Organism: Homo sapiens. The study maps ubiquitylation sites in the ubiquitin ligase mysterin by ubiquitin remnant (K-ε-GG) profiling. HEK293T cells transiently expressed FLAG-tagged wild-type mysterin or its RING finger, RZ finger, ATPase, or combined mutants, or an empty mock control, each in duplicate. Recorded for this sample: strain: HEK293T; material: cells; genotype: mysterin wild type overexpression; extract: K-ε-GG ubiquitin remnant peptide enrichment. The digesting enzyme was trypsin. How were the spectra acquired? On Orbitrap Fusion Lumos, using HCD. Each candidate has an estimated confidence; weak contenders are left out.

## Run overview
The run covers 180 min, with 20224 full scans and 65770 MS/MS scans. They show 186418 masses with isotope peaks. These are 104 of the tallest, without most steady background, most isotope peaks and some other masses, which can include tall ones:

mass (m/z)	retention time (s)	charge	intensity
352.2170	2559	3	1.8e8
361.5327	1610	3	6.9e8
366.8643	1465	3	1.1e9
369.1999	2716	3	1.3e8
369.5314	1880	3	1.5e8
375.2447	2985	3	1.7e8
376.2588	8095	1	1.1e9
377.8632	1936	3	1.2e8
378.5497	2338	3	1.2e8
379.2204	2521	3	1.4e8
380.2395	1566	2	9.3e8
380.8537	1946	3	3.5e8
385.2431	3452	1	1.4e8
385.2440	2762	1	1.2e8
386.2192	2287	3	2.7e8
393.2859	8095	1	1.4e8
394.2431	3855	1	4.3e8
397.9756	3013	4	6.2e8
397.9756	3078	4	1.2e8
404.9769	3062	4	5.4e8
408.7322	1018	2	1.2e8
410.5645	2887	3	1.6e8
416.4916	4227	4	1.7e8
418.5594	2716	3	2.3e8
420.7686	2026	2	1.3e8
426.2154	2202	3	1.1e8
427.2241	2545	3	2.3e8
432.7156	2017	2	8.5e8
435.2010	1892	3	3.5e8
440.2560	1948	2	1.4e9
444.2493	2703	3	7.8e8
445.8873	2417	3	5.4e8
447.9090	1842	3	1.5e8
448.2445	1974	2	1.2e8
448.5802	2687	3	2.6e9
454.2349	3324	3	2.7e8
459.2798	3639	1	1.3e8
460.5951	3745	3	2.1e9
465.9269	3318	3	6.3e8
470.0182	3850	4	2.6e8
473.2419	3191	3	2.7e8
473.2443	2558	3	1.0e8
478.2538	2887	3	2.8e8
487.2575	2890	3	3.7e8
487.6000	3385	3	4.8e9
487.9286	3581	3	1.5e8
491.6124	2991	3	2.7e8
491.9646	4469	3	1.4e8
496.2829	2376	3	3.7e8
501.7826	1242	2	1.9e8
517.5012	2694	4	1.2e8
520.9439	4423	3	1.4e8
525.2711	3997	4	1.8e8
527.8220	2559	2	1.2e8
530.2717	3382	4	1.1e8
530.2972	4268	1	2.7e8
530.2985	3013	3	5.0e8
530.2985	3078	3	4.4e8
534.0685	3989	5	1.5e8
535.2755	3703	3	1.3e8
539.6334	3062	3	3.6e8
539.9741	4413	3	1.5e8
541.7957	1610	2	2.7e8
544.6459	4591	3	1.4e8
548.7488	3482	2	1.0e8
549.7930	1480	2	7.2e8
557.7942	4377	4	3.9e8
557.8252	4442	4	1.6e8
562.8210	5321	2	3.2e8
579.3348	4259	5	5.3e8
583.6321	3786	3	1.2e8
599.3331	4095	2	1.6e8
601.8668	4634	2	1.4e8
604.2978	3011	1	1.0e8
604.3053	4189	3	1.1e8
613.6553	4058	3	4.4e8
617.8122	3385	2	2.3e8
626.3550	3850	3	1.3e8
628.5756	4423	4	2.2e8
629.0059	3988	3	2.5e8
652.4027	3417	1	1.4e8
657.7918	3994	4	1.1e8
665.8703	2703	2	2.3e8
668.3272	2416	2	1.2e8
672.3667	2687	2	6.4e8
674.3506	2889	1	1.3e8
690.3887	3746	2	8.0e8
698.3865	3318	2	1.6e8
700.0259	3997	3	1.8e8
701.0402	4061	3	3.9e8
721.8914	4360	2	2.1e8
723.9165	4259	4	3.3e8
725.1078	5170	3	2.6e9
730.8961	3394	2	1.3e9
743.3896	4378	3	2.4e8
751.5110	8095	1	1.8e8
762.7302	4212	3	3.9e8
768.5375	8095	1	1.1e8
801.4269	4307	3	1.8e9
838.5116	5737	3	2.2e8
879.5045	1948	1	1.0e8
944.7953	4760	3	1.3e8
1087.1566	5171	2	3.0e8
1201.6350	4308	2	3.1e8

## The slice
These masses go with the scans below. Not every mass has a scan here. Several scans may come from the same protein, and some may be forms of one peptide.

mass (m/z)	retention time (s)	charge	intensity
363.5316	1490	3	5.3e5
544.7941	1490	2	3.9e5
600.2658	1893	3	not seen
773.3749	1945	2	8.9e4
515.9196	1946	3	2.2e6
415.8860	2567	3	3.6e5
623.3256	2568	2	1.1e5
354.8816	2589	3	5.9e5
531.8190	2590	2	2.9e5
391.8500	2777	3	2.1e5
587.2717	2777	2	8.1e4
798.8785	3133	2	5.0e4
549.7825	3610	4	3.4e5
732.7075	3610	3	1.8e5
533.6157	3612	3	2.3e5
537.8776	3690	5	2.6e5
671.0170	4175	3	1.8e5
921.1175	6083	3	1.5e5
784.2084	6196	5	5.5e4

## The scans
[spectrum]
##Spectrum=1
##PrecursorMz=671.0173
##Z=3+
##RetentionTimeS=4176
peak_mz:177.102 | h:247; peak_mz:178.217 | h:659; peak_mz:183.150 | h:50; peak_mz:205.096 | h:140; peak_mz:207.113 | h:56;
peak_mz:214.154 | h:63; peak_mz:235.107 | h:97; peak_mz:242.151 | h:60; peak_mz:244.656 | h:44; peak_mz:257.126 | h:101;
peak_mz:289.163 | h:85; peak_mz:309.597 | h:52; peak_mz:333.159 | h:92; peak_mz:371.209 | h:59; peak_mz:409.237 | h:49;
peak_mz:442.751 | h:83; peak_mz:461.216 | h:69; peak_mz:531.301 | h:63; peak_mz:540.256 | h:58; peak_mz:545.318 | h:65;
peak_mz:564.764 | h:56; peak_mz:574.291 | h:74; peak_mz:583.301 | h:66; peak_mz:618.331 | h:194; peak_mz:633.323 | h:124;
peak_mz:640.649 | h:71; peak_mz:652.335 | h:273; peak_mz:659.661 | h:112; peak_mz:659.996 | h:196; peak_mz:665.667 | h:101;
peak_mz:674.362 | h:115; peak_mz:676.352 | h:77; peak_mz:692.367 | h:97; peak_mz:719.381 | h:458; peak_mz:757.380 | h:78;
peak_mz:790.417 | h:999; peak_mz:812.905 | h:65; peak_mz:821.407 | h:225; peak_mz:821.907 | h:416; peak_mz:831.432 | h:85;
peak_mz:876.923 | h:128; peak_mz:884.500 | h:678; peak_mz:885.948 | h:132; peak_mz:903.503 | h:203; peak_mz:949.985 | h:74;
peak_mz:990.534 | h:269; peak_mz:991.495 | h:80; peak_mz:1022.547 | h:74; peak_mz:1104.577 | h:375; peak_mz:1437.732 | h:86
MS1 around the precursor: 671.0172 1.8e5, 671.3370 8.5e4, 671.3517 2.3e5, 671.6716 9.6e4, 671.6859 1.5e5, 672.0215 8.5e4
Candidate peptides:
1) GFQQISFVNSIATSK(+114.04)GGR: 99%
Protein: DNA topoisomerase 2-alpha (TOP2A, P11388)
Fragment ions:
177.102	a2
205.096	b2
207.113	SF-28 internal
214.154	QI-28 internal
235.107	SF internal
242.151	QI internal
257.126	QQ internal
289.163	y3
333.159	b3
461.216	b4
531.301	y4
574.291	b5
618.331	y5
719.381	y6
790.417	y7
831.432	y15-17^2+
903.503	y8
990.534	y9
1104.577	y10
1437.732	y13

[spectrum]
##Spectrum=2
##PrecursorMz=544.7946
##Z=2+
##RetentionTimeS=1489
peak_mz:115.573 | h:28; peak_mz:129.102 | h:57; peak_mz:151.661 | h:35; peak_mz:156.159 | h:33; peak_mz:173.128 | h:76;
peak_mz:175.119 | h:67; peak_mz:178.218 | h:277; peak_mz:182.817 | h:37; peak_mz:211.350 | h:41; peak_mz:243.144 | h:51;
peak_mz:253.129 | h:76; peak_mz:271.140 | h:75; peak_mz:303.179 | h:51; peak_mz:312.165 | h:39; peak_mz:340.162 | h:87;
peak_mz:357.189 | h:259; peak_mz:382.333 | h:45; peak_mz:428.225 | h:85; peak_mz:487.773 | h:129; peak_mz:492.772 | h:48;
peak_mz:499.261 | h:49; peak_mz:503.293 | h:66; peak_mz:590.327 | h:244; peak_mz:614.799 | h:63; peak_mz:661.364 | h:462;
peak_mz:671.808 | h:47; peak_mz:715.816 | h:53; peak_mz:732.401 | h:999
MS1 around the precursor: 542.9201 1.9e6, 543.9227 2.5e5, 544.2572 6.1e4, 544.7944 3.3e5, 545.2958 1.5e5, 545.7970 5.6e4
Candidate peptides:
1) NK(+114.04)AASSIQR: 99%
Protein: Dol-P-Glc:Glc(2)Man(9)GlcNAc(2)-PP-Dol alpha-1,2-glucosyltransferase (ALG10, Q5BKT4) (or a close relative)
Fragment ions:
175.119	y1
243.144	y4-18^2+
303.179	y2
340.162	b2-17
357.189	b2
428.225	b3
487.773	y8^2+
499.261	b4
503.293	y4
590.327	y5
661.364	y6
732.401	y7

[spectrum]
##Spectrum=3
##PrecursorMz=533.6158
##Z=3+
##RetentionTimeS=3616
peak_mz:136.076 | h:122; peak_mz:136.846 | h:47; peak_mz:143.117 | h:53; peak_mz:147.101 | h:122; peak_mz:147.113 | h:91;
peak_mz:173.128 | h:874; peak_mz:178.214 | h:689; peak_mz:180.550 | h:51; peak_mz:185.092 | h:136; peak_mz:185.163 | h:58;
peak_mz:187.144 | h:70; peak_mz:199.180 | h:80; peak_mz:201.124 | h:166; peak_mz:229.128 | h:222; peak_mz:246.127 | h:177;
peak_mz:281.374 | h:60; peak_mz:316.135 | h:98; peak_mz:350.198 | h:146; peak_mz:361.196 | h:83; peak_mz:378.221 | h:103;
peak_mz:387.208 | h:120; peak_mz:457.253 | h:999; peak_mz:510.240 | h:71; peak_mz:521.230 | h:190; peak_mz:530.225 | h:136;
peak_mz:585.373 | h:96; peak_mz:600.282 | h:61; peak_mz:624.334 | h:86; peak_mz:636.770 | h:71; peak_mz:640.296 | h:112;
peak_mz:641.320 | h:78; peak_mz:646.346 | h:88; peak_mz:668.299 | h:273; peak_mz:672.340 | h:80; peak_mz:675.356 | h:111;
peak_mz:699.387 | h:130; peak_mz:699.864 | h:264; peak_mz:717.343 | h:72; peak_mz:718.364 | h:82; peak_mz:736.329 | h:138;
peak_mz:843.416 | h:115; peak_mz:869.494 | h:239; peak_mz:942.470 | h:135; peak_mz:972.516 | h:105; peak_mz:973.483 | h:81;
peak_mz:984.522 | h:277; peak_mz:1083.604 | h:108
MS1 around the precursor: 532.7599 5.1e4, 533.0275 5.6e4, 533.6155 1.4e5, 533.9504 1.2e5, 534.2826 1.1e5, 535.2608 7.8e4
Candidate peptides:
1) SIPSMVDGLK(+114.04)PGQR: 90%
Protein: DNA topoisomerase 2-alpha (TOP2A, P11388)
Fragment ions:
173.128	a2
185.092	PS internal
201.124	b2
229.128	y4^2+
316.135	PSM internal
350.198	y5^2+
457.253	y4
530.225	PSMVD internal
699.387	y5
699.864	y12^2+
869.494	y7
984.522	y8
1083.604	y9

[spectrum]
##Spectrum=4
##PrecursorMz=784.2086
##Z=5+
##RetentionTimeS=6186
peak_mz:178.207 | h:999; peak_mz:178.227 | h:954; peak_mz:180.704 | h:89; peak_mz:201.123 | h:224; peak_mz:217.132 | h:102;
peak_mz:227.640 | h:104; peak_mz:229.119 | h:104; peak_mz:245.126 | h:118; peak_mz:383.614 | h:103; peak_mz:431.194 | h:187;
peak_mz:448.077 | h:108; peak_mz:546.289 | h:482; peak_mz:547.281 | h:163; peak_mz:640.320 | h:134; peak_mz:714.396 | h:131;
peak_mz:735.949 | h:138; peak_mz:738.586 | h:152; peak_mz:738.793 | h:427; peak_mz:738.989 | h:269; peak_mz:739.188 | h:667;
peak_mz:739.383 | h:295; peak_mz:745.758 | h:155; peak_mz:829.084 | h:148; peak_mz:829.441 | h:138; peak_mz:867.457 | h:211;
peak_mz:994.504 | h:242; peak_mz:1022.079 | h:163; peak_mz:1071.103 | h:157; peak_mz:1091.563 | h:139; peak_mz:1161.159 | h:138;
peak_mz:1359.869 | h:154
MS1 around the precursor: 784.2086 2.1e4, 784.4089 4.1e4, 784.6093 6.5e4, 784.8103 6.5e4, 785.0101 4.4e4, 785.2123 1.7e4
Candidate peptides:
1) EVPFADLSNMEIGMK(+114.04)VALEGLRPTIPPGISPHVC(+57.02)K: 60%
Protein: Scaffold protein ILK (ILK, Q13418), if the peptide is right
Fragment ions:
201.123	a2
229.119	b2
431.194	PFAD internal
546.289	y10^2+
640.320	y5
714.396	y20^3+
738.586	y33^5+
738.793	y33^5+ isotope
738.989	y33^5+ 2nd isotope
739.188	y33^5+ 3rd isotope
994.504	y9
1071.103	y20^2+
1091.563	y10

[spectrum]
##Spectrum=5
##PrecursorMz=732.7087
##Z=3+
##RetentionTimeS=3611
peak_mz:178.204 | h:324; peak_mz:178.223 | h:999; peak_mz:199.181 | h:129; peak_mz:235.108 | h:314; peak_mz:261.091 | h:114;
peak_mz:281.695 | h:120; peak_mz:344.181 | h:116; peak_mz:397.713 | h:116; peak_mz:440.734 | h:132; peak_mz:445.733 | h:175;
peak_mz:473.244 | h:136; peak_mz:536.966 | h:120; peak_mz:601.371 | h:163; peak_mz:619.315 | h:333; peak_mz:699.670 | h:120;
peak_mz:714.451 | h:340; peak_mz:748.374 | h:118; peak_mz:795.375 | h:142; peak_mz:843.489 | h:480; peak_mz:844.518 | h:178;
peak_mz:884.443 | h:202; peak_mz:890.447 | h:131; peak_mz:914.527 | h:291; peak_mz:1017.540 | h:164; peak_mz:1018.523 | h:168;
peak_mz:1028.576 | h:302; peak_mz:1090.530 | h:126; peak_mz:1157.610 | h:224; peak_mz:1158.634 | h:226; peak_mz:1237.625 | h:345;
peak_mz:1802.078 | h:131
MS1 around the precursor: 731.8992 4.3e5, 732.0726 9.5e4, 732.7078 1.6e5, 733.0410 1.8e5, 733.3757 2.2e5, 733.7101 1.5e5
Candidate peptides:
1) EASHK(+114.04)QIMENAEINNIIK: 90%
Protein: DNA topoisomerase 2-alpha (TOP2A, P11388) (or a close relative)
Fragment ions:
445.733	b7-18^2+
601.371	y5
714.451	y6
795.375	b6
843.489	y7
890.447	b7-18
914.527	y8
1028.576	y9
1157.610	y10

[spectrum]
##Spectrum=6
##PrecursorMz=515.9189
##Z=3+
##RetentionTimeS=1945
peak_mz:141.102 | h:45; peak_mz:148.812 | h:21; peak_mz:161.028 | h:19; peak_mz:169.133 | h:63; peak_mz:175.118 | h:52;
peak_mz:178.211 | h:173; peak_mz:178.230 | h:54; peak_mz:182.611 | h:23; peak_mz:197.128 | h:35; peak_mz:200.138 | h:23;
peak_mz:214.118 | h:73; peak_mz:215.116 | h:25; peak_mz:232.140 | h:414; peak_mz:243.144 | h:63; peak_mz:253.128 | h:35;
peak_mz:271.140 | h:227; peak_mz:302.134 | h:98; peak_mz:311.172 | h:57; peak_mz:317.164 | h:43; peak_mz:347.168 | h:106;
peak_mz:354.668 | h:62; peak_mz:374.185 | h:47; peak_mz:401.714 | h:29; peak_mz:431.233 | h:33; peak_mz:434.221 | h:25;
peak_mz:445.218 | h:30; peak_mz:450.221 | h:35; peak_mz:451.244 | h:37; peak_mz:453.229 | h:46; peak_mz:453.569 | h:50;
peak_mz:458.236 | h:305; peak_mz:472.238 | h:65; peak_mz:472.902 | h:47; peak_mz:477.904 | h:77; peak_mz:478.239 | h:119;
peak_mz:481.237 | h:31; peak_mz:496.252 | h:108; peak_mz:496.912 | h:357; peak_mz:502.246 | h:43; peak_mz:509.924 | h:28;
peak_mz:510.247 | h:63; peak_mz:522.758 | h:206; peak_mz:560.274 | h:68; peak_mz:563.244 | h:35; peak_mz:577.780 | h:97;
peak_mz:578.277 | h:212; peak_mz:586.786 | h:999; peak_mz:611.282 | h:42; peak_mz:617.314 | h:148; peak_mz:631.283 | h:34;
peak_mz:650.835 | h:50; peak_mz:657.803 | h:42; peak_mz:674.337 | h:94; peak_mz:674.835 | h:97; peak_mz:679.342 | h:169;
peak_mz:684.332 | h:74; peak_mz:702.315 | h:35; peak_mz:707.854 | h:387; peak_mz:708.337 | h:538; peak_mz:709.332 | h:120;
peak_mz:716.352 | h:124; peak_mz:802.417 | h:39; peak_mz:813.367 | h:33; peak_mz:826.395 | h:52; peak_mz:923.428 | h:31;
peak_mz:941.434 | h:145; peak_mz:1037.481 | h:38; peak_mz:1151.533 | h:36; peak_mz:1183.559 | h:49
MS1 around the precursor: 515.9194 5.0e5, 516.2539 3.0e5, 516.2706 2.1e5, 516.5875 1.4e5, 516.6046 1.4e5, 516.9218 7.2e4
Candidate peptides:
1) MK(+114.04)QEPVRTDDGR: 99%
Protein: Rho-related GTP-binding protein RhoB (RHOB, P62745)
Fragment ions:
169.133	PV-28 internal
175.118	y1
197.128	PV internal
215.116	y2-17
232.140	y2
347.168	y3
374.185	b2
458.236	y8^2+
472.238	y11^3+
502.246	b3
509.924	p-18^3+
510.247	p-17^3+
522.758	y9^2+
563.244	y5
577.780	y10-18^2+
578.277	y10-17^2+
586.786	y10^2+
631.283	b4
657.803	b10^2+
684.332	PVRTDD internal
702.315	y6-17
707.854	y11^2+

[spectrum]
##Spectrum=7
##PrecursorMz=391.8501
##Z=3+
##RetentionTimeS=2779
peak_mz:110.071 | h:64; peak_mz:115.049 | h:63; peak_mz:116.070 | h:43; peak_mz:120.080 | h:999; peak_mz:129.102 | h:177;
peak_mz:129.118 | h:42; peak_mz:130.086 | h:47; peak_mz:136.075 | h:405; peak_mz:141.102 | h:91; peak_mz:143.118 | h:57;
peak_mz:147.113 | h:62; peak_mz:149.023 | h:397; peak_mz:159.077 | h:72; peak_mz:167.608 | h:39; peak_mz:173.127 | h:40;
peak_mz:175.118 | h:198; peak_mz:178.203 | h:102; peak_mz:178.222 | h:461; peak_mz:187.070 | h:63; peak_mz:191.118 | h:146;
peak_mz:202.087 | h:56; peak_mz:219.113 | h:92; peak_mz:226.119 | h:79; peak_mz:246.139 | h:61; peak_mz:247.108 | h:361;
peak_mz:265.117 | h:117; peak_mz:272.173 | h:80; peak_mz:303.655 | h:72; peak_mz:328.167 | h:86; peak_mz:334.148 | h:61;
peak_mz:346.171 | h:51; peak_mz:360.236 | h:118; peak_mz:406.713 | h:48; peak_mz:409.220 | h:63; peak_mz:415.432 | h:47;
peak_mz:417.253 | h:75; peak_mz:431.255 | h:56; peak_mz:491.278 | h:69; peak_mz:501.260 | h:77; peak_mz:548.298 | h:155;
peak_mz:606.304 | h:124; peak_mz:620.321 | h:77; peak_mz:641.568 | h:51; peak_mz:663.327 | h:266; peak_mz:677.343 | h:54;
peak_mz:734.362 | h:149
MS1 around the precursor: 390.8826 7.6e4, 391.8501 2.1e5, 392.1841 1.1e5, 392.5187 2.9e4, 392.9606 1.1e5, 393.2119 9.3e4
Candidate peptides:
1) EYFADMK(+114.04)R: 99%
Protein: DNA topoisomerase 2-alpha (TOP2A, P11388)
Fragment ions:
120.080	F immonium
136.075	Y immonium
175.118	y1
265.117	a2
417.253	y2
548.298	y3
663.327	y4
734.362	y5

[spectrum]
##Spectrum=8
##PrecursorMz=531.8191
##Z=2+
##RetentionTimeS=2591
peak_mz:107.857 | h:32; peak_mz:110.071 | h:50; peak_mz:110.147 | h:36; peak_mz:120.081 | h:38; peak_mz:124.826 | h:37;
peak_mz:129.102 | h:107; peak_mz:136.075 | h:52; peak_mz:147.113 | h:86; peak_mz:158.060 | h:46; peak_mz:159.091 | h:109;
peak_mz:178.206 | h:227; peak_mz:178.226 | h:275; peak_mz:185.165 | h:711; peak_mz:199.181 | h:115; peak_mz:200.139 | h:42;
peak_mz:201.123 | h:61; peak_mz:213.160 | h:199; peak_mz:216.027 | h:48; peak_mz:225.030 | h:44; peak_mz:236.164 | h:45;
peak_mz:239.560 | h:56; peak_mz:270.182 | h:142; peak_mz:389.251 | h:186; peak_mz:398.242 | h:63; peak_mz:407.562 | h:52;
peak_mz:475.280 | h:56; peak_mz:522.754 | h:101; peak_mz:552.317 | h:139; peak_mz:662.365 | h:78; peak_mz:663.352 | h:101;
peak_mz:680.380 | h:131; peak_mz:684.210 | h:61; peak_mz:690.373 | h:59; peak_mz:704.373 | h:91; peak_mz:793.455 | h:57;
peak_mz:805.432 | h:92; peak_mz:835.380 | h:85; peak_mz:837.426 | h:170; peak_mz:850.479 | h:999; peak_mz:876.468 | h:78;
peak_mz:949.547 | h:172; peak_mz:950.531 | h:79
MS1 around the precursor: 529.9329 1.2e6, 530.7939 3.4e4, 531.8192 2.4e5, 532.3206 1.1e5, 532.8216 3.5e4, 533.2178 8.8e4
Candidate peptides:
1) IVGLQYK(+114.04)K: 98%
Protein: DNA topoisomerase 2-alpha (TOP2A, P11388) (or a close relative)
Fragment ions:
129.102	y1-18
136.075	Y immonium
147.113	y1
185.165	a2
213.160	b2
270.182	b3
389.251	y2
398.242	VGLQ internal
475.280	y7^2+
552.317	y3
662.365	y4-18
663.352	y4-17
680.380	y4
793.455	y5
850.479	y6
949.547	y7

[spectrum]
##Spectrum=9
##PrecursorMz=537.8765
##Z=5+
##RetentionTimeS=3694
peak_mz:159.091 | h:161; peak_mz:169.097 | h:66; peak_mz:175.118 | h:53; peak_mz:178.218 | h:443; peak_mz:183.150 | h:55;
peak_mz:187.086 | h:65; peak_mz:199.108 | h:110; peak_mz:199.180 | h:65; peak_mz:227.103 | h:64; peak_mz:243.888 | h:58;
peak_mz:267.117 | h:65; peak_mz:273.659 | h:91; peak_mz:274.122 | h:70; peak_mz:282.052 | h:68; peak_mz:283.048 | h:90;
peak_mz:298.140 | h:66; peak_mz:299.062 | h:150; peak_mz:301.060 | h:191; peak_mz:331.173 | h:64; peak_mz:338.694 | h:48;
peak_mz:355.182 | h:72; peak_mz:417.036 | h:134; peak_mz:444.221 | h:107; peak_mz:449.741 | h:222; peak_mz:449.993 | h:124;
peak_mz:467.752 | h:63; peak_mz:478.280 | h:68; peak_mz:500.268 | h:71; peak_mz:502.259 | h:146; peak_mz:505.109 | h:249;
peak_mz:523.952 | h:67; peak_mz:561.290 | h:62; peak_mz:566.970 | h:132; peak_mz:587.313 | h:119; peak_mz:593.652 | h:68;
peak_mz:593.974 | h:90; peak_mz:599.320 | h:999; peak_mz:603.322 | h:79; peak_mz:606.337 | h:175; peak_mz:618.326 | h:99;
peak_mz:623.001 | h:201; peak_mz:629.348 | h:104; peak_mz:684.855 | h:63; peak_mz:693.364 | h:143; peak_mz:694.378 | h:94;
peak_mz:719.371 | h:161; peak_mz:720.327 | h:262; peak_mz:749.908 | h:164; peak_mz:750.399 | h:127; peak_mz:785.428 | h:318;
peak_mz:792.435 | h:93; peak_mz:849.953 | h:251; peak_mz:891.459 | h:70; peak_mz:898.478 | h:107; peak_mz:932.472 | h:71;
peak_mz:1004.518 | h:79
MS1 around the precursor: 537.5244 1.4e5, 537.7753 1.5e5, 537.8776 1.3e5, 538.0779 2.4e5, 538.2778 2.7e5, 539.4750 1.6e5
Candidate peptides:
1) MYAPAWVAPEALQK(+114.04)KPEDTNRR: 60%
2) MYAPAWVAPEALQKK(+114.04)PEDTNRR: 35%
Same sequence; the site is what is uncertain.
Protein: Scaffold protein ILK (ILK, Q13418)
Fragment ions for the leading candidate:
159.091	W immonium
169.097	AP internal
175.118	y1
199.108	PE-28 internal
227.103	PE internal
267.117	a2
273.659	y4^2+
298.140	APE internal
331.173	y5^2+
444.221	y7^2+
500.268	y11^3+
523.952	y12^3+
566.970	y13^3+
599.320	y14^3+
623.001	y15^3+
629.348	y9^2+
684.855	y10-17^2+
693.364	y10^2+
720.327	b6
749.908	y11^2+
785.428	y12^2+
849.953	y13^2+
891.459	b15-17^2+
898.478	y14^2+
1004.518	b17-17^2+

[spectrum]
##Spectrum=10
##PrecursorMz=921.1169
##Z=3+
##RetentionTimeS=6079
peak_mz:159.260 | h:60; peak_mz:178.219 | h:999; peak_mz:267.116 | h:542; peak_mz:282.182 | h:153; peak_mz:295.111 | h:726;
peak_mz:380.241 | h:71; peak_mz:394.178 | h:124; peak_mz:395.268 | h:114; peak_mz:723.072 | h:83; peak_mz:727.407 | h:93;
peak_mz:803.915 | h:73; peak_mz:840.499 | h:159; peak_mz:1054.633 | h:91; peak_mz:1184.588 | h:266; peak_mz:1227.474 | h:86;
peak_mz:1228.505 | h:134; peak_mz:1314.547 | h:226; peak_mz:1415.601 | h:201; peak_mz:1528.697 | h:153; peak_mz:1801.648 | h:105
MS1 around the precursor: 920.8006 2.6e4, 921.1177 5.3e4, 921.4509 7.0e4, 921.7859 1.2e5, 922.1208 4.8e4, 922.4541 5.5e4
Candidate peptides:
1) MYVPALIFGQLLTSSNYDDDEK(+114.04)K: 55%
Protein: DNA topoisomerase 2-alpha (TOP2A, P11388), if the peptide is right
Fragment ions:
267.116	a2
282.182	PAL internal
295.111	b2
394.178	b3
395.268	PALI internal
1184.588	y20^2+
1314.547	y10
1415.601	y11
1528.697	y12

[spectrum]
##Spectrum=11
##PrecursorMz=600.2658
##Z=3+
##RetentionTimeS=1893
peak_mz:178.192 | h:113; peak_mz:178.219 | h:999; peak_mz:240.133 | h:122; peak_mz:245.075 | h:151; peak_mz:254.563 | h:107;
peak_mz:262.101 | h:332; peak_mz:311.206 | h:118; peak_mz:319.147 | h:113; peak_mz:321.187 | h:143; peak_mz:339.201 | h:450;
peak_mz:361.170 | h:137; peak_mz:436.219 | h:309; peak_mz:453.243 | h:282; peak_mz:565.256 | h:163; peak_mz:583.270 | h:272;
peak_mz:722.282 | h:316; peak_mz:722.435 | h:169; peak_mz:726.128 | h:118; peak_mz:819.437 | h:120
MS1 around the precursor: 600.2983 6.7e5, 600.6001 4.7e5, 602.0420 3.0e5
Candidate peptides: none found

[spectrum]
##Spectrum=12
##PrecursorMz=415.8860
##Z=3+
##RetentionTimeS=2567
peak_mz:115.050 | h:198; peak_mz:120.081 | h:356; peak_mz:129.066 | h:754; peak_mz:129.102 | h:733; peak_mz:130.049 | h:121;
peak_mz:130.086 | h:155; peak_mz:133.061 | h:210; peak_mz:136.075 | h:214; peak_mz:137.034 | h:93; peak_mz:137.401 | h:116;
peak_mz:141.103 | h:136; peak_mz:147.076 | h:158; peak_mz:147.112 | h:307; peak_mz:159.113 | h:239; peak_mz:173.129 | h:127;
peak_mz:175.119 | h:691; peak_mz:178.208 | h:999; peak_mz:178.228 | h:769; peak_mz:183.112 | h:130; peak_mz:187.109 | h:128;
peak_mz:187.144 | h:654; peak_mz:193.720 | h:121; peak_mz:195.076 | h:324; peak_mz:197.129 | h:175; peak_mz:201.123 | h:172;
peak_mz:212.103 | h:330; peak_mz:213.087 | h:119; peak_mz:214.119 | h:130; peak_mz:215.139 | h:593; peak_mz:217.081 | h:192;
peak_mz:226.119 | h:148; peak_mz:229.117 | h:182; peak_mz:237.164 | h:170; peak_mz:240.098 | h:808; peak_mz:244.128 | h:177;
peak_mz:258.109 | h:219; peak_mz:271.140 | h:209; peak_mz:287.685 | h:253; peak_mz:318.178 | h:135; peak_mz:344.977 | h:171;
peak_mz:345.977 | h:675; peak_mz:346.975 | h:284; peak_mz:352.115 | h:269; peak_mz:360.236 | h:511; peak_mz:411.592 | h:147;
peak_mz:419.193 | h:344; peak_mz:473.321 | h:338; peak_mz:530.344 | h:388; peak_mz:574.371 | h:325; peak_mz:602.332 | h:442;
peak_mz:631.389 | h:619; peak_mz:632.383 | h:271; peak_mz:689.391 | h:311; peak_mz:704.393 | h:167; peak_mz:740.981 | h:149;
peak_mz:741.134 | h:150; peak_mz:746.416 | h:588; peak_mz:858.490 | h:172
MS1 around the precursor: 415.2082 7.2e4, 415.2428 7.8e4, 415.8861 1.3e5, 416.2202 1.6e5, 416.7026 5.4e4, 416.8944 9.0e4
Candidate peptides:
1) EQELDTLK(+114.04)R: 99%
Protein: DNA topoisomerase 2-alpha (TOP2A, P11388)
Fragment ions:
175.119	y1
240.098	b2-18
258.109	b2
530.344	y3
631.389	y4
746.416	y5

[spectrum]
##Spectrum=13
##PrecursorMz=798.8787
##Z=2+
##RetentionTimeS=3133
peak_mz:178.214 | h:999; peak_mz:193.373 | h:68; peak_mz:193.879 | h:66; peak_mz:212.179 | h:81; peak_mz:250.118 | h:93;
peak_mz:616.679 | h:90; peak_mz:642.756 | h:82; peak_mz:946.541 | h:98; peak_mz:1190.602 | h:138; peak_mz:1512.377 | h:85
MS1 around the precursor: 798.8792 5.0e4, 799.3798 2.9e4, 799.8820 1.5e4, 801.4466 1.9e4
Candidate peptides:
1) NYEDEDSLK(+114.04)TLR: 60%
Protein: DNA topoisomerase 2-alpha (TOP2A, P11388), if the peptide is right
Fragment ions:
250.118	a2
946.541	y7
1190.602	y9

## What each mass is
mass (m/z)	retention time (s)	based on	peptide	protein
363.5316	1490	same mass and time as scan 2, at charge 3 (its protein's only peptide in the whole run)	NK(+114.04)AASSIQR	ALG10 (or a close relative) (rests on one peptide)
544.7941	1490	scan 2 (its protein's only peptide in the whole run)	NK(+114.04)AASSIQR	ALG10 (or a close relative) (rests on one peptide)
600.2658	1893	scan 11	unknown	-
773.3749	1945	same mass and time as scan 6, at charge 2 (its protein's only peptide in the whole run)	MK(+114.04)QEPVRTDDGR	RHOB (rests on one peptide)
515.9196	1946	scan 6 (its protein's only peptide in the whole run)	MK(+114.04)QEPVRTDDGR	RHOB (rests on one peptide)
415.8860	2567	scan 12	EQELDTLK(+114.04)R	TOP2A
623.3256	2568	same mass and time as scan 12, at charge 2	EQELDTLK(+114.04)R	TOP2A
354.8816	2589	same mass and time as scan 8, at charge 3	IVGLQYK(+114.04)K	TOP2A (or a close relative)
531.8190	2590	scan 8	IVGLQYK(+114.04)K	TOP2A (or a close relative)
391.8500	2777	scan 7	EYFADMK(+114.04)R	TOP2A
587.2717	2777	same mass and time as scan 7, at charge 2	EYFADMK(+114.04)R	TOP2A
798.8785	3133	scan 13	NYEDEDSLK(+114.04)TLR (uncertain)	TOP2A, if the peptide is right
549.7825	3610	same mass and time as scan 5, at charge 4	EASHK(+114.04)QIMENAEINNIIK	TOP2A (or a close relative)
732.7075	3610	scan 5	EASHK(+114.04)QIMENAEINNIIK	TOP2A (or a close relative)
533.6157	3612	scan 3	SIPSMVDGLK(+114.04)PGQR	TOP2A
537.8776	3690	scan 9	MYAPAWVAPEALQK(+114.04)KPEDTNRR (site uncertain)	ILK
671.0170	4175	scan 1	GFQQISFVNSIATSK(+114.04)GGR	TOP2A
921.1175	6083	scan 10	MYVPALIFGQLLTSSNYDDDEK(+114.04)K (uncertain)	TOP2A, if the peptide is right
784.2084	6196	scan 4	EVPFADLSNMEIGMK(+114.04)VALEGLRPTIPPGISPHVC(+57.02)K (uncertain)	ILK, if the peptide is right

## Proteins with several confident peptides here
- Scans 1, 3, 5, 7, 8 and 12: 6 peptides of DNA topoisomerase 2-alpha (TOP2A, P11388). These scans cover residues 307-324, 495-520, 626-633, 714-727 and 1152-1160 of its 1531 residues. 2 of the peptides could also come from a close relative. Scans 10 and 13 may belong here too.